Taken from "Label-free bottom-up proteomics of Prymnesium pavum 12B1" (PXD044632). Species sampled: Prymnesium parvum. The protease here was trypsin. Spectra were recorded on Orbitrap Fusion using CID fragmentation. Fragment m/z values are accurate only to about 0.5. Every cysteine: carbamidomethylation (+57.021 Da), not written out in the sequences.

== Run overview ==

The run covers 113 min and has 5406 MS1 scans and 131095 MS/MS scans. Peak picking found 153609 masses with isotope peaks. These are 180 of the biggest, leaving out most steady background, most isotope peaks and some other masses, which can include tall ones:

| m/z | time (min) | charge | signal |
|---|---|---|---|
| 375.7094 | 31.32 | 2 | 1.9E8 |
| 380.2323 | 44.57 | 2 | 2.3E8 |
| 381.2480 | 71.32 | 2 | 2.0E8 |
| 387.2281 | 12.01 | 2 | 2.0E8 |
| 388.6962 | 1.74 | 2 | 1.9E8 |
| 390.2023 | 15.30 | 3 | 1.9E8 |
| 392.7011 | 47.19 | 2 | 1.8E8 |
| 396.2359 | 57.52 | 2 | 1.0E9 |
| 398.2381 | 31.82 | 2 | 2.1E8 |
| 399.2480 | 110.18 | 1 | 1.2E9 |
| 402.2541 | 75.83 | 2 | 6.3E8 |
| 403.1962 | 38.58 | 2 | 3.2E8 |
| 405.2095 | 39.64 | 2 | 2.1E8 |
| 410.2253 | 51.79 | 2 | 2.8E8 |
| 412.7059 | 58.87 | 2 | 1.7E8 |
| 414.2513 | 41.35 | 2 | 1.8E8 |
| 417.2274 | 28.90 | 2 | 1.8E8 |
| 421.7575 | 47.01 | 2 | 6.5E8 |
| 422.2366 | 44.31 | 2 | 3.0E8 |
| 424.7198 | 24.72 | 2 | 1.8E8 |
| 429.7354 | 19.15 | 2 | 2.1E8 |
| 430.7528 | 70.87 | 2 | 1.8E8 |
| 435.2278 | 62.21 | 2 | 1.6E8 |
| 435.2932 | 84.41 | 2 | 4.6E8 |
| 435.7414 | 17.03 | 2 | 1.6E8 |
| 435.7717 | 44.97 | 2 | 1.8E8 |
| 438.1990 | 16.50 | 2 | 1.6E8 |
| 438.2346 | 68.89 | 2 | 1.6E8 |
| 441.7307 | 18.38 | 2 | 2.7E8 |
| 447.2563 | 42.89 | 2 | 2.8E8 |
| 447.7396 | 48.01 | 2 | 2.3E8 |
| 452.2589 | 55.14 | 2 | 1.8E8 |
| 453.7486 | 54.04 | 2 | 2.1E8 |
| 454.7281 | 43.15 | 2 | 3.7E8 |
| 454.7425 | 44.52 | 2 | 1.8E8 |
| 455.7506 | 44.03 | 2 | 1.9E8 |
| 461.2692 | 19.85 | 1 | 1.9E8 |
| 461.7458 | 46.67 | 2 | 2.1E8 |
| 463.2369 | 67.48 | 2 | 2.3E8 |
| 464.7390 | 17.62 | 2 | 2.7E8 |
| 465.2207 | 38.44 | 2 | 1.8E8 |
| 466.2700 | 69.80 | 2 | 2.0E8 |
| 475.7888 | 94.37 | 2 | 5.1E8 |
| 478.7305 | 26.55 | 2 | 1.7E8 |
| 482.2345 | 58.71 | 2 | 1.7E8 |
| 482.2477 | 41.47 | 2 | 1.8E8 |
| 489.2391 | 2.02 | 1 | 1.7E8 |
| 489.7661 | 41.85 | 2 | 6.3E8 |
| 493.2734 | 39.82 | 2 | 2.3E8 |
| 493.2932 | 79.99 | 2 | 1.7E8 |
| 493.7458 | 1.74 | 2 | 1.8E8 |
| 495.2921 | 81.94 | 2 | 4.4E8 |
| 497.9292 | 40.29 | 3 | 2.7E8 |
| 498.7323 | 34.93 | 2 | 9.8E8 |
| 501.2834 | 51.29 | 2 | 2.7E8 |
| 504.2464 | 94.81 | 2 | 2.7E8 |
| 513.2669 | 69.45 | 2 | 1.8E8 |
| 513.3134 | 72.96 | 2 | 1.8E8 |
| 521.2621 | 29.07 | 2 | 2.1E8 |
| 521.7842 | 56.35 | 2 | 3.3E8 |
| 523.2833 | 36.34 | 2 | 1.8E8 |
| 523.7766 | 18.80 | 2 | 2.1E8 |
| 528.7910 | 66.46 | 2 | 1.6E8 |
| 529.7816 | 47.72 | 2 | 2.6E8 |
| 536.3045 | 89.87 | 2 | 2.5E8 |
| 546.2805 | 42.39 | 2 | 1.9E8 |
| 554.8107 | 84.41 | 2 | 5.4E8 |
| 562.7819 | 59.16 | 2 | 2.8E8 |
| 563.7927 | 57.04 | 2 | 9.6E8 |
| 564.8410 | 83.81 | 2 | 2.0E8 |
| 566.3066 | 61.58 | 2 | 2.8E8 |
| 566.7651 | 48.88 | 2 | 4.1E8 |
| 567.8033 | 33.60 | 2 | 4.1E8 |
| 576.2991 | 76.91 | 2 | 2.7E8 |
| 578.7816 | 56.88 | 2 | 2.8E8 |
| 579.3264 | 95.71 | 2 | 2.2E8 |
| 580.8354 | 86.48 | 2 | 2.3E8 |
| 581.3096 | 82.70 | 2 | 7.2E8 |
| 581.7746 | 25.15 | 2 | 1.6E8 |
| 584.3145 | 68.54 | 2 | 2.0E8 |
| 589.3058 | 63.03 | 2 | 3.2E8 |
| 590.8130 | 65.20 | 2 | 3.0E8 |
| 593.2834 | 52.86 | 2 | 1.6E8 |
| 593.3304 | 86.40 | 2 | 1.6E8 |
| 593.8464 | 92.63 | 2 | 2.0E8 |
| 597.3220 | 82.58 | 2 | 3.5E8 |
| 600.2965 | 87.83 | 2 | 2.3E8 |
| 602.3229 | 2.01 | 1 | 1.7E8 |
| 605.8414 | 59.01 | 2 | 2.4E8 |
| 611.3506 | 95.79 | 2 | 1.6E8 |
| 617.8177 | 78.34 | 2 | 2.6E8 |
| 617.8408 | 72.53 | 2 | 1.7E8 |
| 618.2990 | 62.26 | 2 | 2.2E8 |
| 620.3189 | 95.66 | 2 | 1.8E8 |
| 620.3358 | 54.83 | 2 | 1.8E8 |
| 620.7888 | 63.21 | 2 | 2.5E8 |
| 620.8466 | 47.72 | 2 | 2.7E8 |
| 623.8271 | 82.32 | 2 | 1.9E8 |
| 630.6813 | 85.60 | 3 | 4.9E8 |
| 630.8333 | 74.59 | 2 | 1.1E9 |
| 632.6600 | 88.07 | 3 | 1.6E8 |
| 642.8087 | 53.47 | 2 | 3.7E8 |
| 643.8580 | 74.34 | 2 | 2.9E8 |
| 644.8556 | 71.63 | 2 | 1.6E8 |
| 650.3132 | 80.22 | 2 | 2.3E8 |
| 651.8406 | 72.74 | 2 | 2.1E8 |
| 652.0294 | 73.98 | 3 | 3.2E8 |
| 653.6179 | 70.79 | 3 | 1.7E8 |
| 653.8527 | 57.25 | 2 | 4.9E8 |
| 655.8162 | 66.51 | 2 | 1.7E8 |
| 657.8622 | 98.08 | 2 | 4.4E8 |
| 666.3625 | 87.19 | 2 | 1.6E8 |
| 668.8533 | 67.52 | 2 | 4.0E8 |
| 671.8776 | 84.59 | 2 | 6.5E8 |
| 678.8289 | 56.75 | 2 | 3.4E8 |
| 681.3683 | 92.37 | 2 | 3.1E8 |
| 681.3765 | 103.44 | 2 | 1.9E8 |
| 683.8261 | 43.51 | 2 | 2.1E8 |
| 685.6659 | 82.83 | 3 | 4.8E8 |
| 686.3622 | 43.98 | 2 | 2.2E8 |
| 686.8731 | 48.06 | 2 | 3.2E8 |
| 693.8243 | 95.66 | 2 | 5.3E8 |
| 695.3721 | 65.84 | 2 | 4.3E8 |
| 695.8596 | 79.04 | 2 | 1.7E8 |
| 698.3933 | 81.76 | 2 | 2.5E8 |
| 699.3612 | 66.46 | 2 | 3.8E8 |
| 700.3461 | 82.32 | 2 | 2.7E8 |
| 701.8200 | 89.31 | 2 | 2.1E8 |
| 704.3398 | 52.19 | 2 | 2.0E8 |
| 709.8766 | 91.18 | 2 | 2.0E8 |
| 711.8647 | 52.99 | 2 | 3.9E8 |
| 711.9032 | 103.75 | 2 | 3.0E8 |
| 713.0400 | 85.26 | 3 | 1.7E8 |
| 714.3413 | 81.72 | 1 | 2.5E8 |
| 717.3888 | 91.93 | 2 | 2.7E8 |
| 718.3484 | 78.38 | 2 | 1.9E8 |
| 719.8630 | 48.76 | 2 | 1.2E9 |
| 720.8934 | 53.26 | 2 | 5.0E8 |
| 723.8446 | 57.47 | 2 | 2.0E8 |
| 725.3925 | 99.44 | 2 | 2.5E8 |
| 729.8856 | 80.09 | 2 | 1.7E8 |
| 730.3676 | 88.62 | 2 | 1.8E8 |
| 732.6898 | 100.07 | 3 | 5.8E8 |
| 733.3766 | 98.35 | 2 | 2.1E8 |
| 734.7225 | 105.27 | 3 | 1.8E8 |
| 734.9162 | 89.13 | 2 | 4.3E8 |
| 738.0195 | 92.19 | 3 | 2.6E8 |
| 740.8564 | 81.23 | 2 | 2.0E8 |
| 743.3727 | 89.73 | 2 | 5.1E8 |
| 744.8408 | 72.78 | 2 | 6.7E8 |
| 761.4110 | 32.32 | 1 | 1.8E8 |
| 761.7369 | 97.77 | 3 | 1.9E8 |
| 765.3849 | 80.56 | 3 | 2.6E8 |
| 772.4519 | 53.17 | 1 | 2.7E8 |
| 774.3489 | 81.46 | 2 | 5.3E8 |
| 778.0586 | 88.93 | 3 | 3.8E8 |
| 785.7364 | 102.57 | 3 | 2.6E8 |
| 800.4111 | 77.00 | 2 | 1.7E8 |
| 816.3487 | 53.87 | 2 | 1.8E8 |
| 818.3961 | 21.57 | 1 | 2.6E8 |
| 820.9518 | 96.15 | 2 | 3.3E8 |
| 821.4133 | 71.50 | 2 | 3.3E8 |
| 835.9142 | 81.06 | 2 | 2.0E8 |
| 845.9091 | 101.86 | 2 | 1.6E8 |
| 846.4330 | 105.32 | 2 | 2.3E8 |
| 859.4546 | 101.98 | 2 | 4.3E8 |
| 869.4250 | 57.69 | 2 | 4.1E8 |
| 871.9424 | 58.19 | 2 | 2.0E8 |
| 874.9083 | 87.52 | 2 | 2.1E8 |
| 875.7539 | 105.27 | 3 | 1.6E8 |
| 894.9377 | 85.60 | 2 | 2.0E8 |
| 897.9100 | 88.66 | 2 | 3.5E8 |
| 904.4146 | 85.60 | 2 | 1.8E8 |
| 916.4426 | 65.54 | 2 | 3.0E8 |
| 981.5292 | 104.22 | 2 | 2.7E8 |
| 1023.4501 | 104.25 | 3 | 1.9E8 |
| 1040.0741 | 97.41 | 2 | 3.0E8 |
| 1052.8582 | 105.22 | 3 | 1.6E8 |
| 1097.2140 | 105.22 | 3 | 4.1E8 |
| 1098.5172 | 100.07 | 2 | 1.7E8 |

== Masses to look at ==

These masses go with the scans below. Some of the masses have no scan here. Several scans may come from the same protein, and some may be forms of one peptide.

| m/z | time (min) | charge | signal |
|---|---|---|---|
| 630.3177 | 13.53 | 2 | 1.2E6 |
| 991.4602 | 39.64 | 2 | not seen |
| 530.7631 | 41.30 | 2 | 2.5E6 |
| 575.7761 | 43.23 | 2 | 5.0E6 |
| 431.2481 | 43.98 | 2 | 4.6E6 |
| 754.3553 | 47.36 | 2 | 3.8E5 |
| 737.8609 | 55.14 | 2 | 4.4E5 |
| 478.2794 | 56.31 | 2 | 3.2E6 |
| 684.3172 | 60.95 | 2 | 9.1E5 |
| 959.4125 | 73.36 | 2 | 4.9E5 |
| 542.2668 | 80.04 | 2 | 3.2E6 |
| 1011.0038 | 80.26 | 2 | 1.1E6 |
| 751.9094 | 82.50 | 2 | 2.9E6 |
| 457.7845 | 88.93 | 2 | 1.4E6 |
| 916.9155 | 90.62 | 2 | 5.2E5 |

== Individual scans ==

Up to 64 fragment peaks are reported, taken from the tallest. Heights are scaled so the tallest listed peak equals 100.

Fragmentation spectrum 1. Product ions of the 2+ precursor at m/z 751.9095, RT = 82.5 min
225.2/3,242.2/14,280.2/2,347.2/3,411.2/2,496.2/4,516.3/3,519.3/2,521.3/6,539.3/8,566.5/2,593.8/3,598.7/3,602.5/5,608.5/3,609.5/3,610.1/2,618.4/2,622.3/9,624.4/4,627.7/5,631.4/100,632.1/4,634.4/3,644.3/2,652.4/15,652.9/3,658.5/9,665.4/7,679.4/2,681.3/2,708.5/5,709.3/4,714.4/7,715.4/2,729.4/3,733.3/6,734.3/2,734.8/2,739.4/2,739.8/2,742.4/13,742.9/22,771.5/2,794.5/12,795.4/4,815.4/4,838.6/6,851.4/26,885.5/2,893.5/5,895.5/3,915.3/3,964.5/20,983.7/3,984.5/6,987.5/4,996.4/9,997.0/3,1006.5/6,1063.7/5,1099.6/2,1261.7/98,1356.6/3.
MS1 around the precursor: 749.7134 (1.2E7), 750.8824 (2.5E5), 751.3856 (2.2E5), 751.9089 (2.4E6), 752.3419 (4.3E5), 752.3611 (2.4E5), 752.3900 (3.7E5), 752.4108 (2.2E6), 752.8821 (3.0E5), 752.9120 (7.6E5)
Annotation:
- y3 +TVK, 347.2
- y6 +GFG, 608.5
- y7 +G, 665.4
- y8 +E, 794.5
- y9 +G, 851.4
- y10 +L, 964.5
- y11 +V, 1063.7
- y13 +PT, 1261.7
- y13^2, 631.4
- b2 +LQ, 242.2
- b5 +PTV, 539.3
- b6 +L, 652.4
- b8 +GE, 838.6
- b9 +G, 895.5
- b11 +GF, 1099.6
- b14 +GTV, 1356.6
- y13-18^2, 622.3
- b2-17, 225.2
- b5-18, 521.3
- b6-18, 634.4
- a6, 624.4
- precursor-18^2, 742.9
- y8 iso1, 795.4
Plausible peptides:
1. LQPTVLGEGGFGTVK - 0.99

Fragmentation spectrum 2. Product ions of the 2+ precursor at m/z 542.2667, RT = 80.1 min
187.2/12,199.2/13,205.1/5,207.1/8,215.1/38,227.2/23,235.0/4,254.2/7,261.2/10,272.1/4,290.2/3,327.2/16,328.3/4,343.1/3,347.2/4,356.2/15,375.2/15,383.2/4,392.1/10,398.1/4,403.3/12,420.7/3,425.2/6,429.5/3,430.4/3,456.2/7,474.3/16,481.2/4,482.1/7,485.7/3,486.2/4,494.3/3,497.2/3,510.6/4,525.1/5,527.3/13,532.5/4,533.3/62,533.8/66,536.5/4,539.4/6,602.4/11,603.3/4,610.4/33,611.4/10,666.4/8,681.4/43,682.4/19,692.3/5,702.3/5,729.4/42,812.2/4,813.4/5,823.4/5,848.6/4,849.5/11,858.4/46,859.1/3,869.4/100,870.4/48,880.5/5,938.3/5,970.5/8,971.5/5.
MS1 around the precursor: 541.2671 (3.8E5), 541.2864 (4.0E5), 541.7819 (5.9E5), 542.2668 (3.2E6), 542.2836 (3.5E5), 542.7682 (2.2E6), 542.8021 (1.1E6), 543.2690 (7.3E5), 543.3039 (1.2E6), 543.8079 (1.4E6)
Annotation:
- y3 +GGK, 261.2
- y4 +M, 392.1
- y5 +F, 539.4
- y6 +A, 610.4
- y7 +A, 681.4
- y9 +GM, 869.4
- y10 +T, 970.5
- y10^2, 485.7
- b2 +LT, 215.1
- b3 +G, 272.1
- b4 +M, 403.3
- b5 +A, 474.3
- b7 +AF, 692.3
- b8 +M, 823.4
- b9 +G, 880.5
- b3-18, 254.2
- b5-18, 456.2
- b6-18, 527.3
- a2, 187.2
- y4-17 or a4, 375.2
- precursor-18^2, 533.3
- y6 iso1, 611.4
- y7 iso1, 682.4
- y9 iso1, 870.4
- y10 iso1, 971.5
Plausible peptides:
1. LTGMAAFMGGK - 0.99

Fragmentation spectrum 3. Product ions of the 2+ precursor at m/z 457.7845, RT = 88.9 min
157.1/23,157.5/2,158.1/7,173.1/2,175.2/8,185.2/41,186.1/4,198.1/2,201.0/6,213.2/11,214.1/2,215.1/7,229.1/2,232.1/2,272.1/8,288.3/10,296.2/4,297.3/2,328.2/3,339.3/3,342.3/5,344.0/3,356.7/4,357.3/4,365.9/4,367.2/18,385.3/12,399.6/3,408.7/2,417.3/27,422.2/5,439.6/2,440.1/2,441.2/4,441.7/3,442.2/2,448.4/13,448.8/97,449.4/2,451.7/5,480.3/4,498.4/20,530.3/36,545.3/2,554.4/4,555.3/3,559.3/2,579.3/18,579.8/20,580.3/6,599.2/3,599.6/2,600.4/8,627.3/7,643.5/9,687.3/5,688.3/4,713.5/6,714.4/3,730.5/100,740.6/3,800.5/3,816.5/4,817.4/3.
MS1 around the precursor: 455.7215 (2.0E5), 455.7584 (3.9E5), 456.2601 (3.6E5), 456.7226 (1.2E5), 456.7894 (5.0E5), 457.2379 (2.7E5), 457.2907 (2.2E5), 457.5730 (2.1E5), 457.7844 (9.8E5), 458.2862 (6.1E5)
Annotation:
- y1 +R, 175.2
- y2 +L, 288.3
- y3 +E, 417.3
- y4 +L, 530.3
- y5 +L, 643.5
- y6 +S, 730.5
- b2 +AL, 185.2
- b3 +S, 272.1
- b4 +L, 385.3
- b5 +L, 498.4
- b6 +E, 627.3
- b7 +L, 740.6
- y6-17, 713.5
- b4-18, 367.2
- b5-18, 480.3
- a2 or y1-18, 157.1
- precursor-18^2, 448.8
- y6-17 iso1, 714.4
Plausible peptides:
1. ALSLLELR - 0.99

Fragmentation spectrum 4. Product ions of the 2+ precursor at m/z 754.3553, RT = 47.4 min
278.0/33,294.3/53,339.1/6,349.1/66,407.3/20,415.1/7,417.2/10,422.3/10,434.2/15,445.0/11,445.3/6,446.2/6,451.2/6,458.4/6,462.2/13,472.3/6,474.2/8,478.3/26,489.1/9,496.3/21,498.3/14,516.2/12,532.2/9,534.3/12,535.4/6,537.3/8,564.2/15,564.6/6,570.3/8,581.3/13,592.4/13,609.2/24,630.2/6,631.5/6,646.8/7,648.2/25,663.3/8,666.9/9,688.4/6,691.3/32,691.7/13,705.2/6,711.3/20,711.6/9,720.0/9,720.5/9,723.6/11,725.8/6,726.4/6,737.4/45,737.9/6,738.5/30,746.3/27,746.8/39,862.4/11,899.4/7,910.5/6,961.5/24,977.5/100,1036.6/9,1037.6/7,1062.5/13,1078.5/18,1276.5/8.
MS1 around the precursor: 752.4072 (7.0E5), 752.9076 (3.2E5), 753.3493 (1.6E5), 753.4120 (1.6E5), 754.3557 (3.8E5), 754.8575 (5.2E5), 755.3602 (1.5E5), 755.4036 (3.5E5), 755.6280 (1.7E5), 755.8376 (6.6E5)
Annotation: no assignments
Plausible peptides: no confident match

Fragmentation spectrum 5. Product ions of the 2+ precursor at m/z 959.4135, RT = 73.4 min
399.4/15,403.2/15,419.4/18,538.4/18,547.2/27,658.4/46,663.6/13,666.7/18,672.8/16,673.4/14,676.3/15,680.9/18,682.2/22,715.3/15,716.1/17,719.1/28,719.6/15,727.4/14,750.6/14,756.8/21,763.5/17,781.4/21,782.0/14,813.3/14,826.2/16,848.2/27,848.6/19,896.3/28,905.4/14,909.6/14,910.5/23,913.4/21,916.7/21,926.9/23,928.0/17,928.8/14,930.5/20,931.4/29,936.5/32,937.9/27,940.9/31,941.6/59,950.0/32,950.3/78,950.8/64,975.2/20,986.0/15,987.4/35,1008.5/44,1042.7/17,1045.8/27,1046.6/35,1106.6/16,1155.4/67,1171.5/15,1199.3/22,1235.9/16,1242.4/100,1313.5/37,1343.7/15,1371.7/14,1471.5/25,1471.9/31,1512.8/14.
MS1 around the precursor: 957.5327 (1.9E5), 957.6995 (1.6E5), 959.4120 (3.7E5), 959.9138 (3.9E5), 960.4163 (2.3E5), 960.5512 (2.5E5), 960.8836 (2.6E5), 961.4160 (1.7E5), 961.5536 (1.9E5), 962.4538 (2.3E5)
Annotation:
- y5, 547.2
- y7 +GD, 719.1
- y8 +E, 848.2
- y9 +C, 1008.5
- y10 +F, 1155.4
- y11 +S, 1242.4
- y12 +A, 1313.5
- y14 +GT, 1471.9
- b7, 676.3
- b8 +S, 763.5
- b9 +F, 910.5
- b11 +CE, 1199.3
- b13 +GD, 1371.7
- b7-18, 658.4
- precursor-18^2, 950.3
Plausible peptides:
1. IADFGTASFCEGDSNAQK - 0.90

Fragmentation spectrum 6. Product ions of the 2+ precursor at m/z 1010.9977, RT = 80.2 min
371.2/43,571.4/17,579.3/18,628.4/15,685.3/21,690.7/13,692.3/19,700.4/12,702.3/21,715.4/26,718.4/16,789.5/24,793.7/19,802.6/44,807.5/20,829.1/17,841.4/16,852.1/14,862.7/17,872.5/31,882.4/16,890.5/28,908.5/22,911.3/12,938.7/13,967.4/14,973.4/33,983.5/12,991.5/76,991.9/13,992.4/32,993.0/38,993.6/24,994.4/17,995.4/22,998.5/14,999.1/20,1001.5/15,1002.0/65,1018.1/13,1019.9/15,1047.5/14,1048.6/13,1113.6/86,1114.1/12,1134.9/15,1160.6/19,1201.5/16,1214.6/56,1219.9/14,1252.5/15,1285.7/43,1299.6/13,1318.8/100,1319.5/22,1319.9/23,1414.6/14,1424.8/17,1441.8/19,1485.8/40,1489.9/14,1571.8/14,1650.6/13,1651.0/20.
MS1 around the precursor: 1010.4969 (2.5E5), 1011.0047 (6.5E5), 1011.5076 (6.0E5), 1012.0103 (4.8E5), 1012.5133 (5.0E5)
Annotation:
- y5, 579.3
- y6 +I, 692.3
- y8 +VA, 862.7
- y10 +GQ, 1047.5
- y13 +PSS, 1318.8
- y15 +GN, 1489.9
- y16^2 +N, 802.6
- b7, 702.3
- b10 +PSS, 973.4
- b15, 1441.8
- y14-18, 1414.6
- b6-17, 571.4
- b7-17, 685.3
- b16-17, 1571.8
- precursor-18^2, 1001.5
Plausible peptides:
1. LTDSNGNPSSGQVAIFAVDK via the M+1 peak - 0.90
2. AYSTLAEATTPLSSQEPVR - 0.05

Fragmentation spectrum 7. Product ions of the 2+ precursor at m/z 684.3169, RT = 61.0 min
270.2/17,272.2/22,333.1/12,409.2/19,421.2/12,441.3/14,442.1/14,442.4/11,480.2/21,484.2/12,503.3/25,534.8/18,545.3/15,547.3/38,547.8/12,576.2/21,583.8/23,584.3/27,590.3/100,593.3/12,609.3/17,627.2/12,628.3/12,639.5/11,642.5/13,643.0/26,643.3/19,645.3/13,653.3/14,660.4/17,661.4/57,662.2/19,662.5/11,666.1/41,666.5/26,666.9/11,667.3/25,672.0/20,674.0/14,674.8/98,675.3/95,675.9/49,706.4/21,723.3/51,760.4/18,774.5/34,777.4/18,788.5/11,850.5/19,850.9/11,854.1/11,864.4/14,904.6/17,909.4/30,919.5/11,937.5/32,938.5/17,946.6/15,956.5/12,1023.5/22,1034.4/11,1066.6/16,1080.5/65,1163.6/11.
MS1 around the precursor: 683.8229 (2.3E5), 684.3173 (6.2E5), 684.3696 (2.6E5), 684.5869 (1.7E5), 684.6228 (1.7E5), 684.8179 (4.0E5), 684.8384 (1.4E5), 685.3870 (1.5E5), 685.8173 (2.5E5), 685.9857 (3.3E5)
Annotation:
- y3 +YAR, 409.2
- y4 +A, 480.2
- y5 +E, 609.3
- y6 +N, 723.3
- y7 +W, 909.4
- y8 +N, 1023.5
- y9 +G, 1080.5
- y10^2 +V, 590.3
- b6, 645.3
- b3-18, 270.2
- b5-18, 441.3
- precursor-18^2, 674.8
Plausible peptides:
1. TSVGNWNEAYAR - 0.99

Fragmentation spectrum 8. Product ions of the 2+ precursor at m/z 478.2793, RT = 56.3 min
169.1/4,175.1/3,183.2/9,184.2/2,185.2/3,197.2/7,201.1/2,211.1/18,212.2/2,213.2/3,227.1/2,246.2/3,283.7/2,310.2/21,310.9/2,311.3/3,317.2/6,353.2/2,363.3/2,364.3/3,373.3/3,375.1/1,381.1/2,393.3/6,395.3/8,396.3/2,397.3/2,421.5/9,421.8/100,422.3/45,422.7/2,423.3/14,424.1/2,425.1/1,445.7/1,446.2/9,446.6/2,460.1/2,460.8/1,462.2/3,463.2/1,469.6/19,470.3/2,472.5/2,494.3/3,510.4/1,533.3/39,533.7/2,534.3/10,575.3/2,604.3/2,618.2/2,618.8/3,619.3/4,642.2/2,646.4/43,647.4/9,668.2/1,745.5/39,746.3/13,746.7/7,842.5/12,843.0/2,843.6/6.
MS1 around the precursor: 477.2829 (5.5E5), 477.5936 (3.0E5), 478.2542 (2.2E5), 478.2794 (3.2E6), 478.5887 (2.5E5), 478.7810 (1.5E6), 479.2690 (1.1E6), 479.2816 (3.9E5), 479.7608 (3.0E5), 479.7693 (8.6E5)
Annotation:
- y1 +R, 175.1
- y2 +A, 246.2
- y4 +SE, 462.2
- y7^2 +PLI, 393.3
- y8 +G, 842.5
- y8^2, 421.8
- b5, 494.3
- precursor-18^2, 469.6
Plausible peptides:
1. LGPLISEAR - 0.85
2. another sequence or form - 0.15

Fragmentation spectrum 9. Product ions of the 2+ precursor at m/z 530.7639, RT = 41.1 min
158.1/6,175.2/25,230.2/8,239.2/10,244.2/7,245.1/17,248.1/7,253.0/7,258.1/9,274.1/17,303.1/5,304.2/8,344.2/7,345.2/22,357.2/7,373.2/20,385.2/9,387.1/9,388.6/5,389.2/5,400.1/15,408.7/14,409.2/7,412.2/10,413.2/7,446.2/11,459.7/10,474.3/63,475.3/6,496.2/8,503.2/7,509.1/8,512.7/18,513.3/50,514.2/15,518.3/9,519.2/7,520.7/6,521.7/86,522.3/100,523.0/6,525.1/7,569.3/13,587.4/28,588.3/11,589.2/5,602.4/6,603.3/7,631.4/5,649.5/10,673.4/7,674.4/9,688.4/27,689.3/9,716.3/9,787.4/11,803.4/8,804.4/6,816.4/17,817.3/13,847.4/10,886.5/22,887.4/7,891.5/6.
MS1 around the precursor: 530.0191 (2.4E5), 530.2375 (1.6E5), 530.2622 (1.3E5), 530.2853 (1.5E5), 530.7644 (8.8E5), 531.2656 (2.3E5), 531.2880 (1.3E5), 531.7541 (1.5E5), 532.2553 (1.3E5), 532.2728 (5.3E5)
Annotation:
- y1 +R, 175.2
- y2 +V, 274.1
- y4 +EA, 474.3
- y5 +L, 587.4
- y6 +T, 688.4
- y7 +Q, 816.4
- y7^2, 408.7
- b2 +DE, 245.1
- b3 +Q, 373.2
- b6 +TLE, 716.3
- b7 +A, 787.4
- b8 +V, 886.5
- y1-17, 158.1
- b5-18, 569.3
- a4, 446.2
- y3 or a3, 345.2
- precursor-18^2, 521.7
- y4 iso1, 475.3
- y5 iso1, 588.3
- y6 iso1, 689.3
- b8 iso1, 887.4
Plausible peptides:
1. DEQTLEAVR - 0.99

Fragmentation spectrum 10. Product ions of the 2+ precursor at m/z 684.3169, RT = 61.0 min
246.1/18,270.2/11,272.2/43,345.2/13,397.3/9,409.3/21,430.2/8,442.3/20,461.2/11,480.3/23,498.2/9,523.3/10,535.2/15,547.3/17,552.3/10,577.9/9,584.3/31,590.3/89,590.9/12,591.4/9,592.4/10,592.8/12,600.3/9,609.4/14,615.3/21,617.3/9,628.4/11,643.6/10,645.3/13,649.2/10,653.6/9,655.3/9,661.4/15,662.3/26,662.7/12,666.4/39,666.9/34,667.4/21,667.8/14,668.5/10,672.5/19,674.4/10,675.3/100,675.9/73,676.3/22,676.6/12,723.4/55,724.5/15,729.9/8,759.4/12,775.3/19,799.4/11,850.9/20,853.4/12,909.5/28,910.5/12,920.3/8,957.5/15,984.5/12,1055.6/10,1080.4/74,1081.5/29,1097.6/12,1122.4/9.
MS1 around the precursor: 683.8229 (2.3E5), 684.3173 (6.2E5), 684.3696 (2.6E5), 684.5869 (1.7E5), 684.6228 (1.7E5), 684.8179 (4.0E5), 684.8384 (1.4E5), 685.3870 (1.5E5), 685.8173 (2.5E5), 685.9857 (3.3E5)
Same precursor as scan 7 and at about the same time. The peaks in common include scan 7's b6, y3, y4, y5, y6, y7, y9 and y10^2.
Annotation:
- y2 +AR, 246.1
- y3 +Y, 409.3
- y4 +A, 480.3
- y5 +E, 609.4
- y6 +N, 723.4
- y7 +W, 909.5
- y9 +GN, 1080.4
- y10^2 +V, 590.3
- b4, 345.2
- b6 +NW, 645.3
- b7 +N, 759.4
- b10 +EAY, 1122.4
- b3-18, 270.2
- b5-17, 442.3
- precursor-18^2, 675.3
- y6 iso1, 724.5
- y7 iso1, 910.5
- y9 iso1, 1081.5
Plausible peptides:
1. TSVGNWNEAYAR - 0.99

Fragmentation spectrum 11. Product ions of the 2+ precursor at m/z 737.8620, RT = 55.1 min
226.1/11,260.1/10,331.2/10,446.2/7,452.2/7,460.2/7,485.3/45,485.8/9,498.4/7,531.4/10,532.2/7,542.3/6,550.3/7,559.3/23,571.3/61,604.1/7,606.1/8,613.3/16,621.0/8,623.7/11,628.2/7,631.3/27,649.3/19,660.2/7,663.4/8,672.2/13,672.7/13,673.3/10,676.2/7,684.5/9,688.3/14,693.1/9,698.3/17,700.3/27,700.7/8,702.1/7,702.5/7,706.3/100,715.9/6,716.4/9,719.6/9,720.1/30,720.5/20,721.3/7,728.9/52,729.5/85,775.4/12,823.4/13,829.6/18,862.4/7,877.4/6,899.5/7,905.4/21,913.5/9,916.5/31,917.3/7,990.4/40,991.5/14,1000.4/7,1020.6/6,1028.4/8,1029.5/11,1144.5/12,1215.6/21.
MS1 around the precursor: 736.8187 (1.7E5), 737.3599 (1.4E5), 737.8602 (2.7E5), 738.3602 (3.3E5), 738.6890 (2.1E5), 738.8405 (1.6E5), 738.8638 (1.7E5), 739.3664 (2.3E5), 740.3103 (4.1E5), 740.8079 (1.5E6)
Annotation:
- y4, 485.3
- y5 +K, 613.3
- y6 +S, 700.3
- y8 +SE, 916.5
- y9 +L, 1029.5
- y10 +D, 1144.5
- y11 +A, 1215.6
- y12^2 +C, 688.3
- b3 +VCA, 331.2
- b4 +D, 446.2
- b5 +L, 559.3
- b7 +SE, 775.4
- b8 +S, 862.4
- b9 +K, 990.4
- y8-17, 899.5
- b6-18, 628.2
- b2 or y2, 260.1
- precursor-18^2, 728.9
- y8 iso1, 917.3
- b9 iso1, 991.5
Plausible peptides:
1. VCADLSESKPQQI - 0.99

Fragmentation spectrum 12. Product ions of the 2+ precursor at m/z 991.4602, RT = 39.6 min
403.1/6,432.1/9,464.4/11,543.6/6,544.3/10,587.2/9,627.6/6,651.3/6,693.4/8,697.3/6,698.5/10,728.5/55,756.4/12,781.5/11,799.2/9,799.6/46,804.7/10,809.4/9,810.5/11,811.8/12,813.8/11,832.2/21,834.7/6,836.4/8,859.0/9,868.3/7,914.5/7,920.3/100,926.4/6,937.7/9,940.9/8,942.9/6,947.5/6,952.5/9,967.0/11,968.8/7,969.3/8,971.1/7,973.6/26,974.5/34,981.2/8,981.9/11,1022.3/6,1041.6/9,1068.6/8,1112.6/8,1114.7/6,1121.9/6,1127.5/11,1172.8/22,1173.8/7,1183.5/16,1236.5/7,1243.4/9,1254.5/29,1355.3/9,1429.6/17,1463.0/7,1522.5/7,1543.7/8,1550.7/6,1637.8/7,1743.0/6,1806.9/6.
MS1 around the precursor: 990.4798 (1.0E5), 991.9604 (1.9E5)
Annotation:
- y4, 432.1
- y7 +PQA, 728.5
- y8 +A, 799.6
- y9 +D, 914.5
- y12 +EEA, 1243.4
- y14 +GE, 1429.6
- y16 +GG, 1543.7
- y17^2 +Q, 836.4
- y19^2 +PA, 920.3
- b10, 868.3
- b12 +EA, 1068.6
- b13 +D, 1183.5
- b14 +A, 1254.5
- b17 +PQA, 1550.7
- b18 +S, 1637.8
- y8-18, 781.5
- b14-18, 1236.5
- a11, 969.3
Plausible peptides:
1. AAPAQGGGEEEADAPQASVAR - 0.99

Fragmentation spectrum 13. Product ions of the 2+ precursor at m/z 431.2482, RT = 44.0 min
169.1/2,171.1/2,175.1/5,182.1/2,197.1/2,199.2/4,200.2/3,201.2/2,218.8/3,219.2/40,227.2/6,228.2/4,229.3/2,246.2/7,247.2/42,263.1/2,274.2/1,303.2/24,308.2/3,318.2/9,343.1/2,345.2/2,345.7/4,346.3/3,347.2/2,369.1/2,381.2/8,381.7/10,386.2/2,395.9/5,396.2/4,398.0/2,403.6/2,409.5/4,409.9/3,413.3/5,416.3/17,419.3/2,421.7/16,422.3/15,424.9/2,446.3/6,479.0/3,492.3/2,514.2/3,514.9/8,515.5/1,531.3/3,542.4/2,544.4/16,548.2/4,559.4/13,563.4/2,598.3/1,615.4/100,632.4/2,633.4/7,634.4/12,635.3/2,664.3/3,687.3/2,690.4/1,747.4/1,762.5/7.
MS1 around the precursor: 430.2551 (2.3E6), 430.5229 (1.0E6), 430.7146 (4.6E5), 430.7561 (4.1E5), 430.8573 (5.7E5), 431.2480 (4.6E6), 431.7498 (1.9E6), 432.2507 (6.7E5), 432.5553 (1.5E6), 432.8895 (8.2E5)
Annotation:
- y1 +R, 175.1
- y2 +A, 246.2
- y3 +G, 303.2
- y4 +I, 416.3
- y5 +Q, 544.4
- y6 +A, 615.4
- y6^2, 308.2
- y7 +F, 762.5
- y7^2, 381.7
- b2 +VF, 247.2
- b3 +A, 318.2
- b4 +Q, 446.3
- b5 +I, 559.4
- a2, 219.2
- precursor-18^2, 422.3
Plausible peptides:
1. VFAQIGAR - 0.99

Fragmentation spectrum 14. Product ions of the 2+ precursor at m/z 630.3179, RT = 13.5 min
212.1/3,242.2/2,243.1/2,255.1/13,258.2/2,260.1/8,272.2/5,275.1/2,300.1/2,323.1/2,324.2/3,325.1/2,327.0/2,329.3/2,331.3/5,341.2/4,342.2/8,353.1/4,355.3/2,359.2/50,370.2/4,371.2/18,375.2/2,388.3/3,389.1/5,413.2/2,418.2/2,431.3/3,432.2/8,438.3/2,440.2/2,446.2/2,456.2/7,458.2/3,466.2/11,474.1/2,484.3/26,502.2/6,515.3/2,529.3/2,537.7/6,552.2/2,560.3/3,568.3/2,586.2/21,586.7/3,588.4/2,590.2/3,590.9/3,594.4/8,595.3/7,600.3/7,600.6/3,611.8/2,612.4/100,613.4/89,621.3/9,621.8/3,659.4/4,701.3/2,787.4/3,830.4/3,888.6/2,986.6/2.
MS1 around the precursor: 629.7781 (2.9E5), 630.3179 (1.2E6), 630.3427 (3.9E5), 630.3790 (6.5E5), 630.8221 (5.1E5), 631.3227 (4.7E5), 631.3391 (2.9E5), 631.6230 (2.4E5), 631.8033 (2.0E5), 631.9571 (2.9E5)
Annotation: no assignments
Plausible peptides: none found

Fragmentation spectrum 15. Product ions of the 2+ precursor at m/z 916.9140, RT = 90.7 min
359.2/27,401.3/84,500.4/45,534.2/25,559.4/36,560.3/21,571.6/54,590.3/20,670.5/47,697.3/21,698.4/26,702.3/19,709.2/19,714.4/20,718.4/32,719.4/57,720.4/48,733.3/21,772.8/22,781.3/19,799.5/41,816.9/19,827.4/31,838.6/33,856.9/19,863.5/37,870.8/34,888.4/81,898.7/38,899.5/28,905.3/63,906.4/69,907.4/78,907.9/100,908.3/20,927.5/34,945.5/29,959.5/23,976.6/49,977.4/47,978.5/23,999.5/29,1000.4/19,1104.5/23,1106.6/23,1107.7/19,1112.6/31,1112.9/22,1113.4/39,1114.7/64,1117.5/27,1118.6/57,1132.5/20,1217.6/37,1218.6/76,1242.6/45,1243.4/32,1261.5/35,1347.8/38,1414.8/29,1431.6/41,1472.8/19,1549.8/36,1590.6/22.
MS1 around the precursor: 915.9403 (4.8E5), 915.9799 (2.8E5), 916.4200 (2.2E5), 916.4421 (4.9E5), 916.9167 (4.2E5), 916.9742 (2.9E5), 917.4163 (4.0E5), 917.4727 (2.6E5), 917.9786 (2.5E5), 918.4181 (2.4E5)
Annotation:
- y3 +LLR, 401.3
- y5 +AV, 571.6
- y6 +V, 670.5
- y7 +E, 799.5
- y9 +EA, 999.5
- y10 +D, 1114.7
- y12 +GA, 1242.6
- y14 +GD, 1414.8
- b6, 590.3
- b8 +GA, 718.4
- b13, 1261.5
- b15 +AV, 1431.6
- y4 or y9^2, 500.4
- precursor-18^2, 907.4
- y9 iso1, 1000.4
- y12 iso1, 1243.4
Plausible peptides:
1. AEGCGDGADEAEVAVLLR via the M+1 peak - 0.90

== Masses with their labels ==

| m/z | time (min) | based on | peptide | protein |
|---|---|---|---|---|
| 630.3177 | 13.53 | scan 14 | not assigned | - |
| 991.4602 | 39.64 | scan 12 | AAPAQGGGEEEADAPQASVAR | EGF-like domain-containing protein (A0AB34JST6) |
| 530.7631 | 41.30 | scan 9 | DEQTLEAVR | Xaa-Pro aminopeptidase (A0AB34IUY1) |
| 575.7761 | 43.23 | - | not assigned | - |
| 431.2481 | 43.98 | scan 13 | VFAQIGAR | SCP2 domain-containing protein (A0AB34IJV2) |
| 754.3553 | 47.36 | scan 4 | not assigned | - |
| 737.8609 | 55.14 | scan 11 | VCADLSESKPQQI | Protein kinase domain-containing protein (A0AB34JHE2) |
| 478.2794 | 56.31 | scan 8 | LGPLISEAR | - |
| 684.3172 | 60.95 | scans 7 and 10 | TSVGNWNEAYAR | Protein kinase domain-containing protein (A0AB34JHE2) |
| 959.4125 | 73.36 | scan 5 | IADFGTASFCEGDSNAQK | Protein kinase domain-containing protein (A0AB34JHE2) |
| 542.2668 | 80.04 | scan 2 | LTGMAAFMGGK | SCP2 domain-containing protein (A0AB34IJV2) |
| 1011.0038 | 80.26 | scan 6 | LTDSNGNPSSGQVAIFAVDK via the M+1 peak | EGF-like domain-containing protein (A0AB34JST6) |
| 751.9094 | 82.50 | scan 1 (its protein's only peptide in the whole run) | LQPTVLGEGGFGTVK | Protein kinase domain-containing protein (A0AB34J9Q1) (rests on one peptide) |
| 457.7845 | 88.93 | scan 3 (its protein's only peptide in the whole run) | ALSLLELR | Polycystin cation channel PKD1/PKD2 domain-containing protein (A0AB34J2L2) (rests on one peptide) |
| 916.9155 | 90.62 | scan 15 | AEGCGDGADEAEVAVLLR via the M+1 peak | Xaa-Pro aminopeptidase (A0AB34IUY1) |

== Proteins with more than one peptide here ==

- Scans 2 and 13: 2 peptides of SCP2 domain-containing protein (AB1Y20_011693, A0AB34IJV2). These scans cover residues 80-90 and 144-151 of its 252 residues.
- Scans 5, 7, 10 and 11: 3 peptides of Protein kinase domain-containing protein (AB1Y20_023626, A0AB34JHE2). These scans cover residues 11-22, 215-232 and 691-703 of its 703 residues.
- Scans 6 and 12: 2 peptides of EGF-like domain-containing protein (AB1Y20_018781, A0AB34JST6). These scans cover residues 1205-1224 and 1376-1396 of its 2459 residues.
- Scans 9 and 15: 2 peptides of Xaa-Pro aminopeptidase (AB1Y20_007857, A0AB34IUY1). These scans cover residues 338-346 and 351-368 of its 757 residues.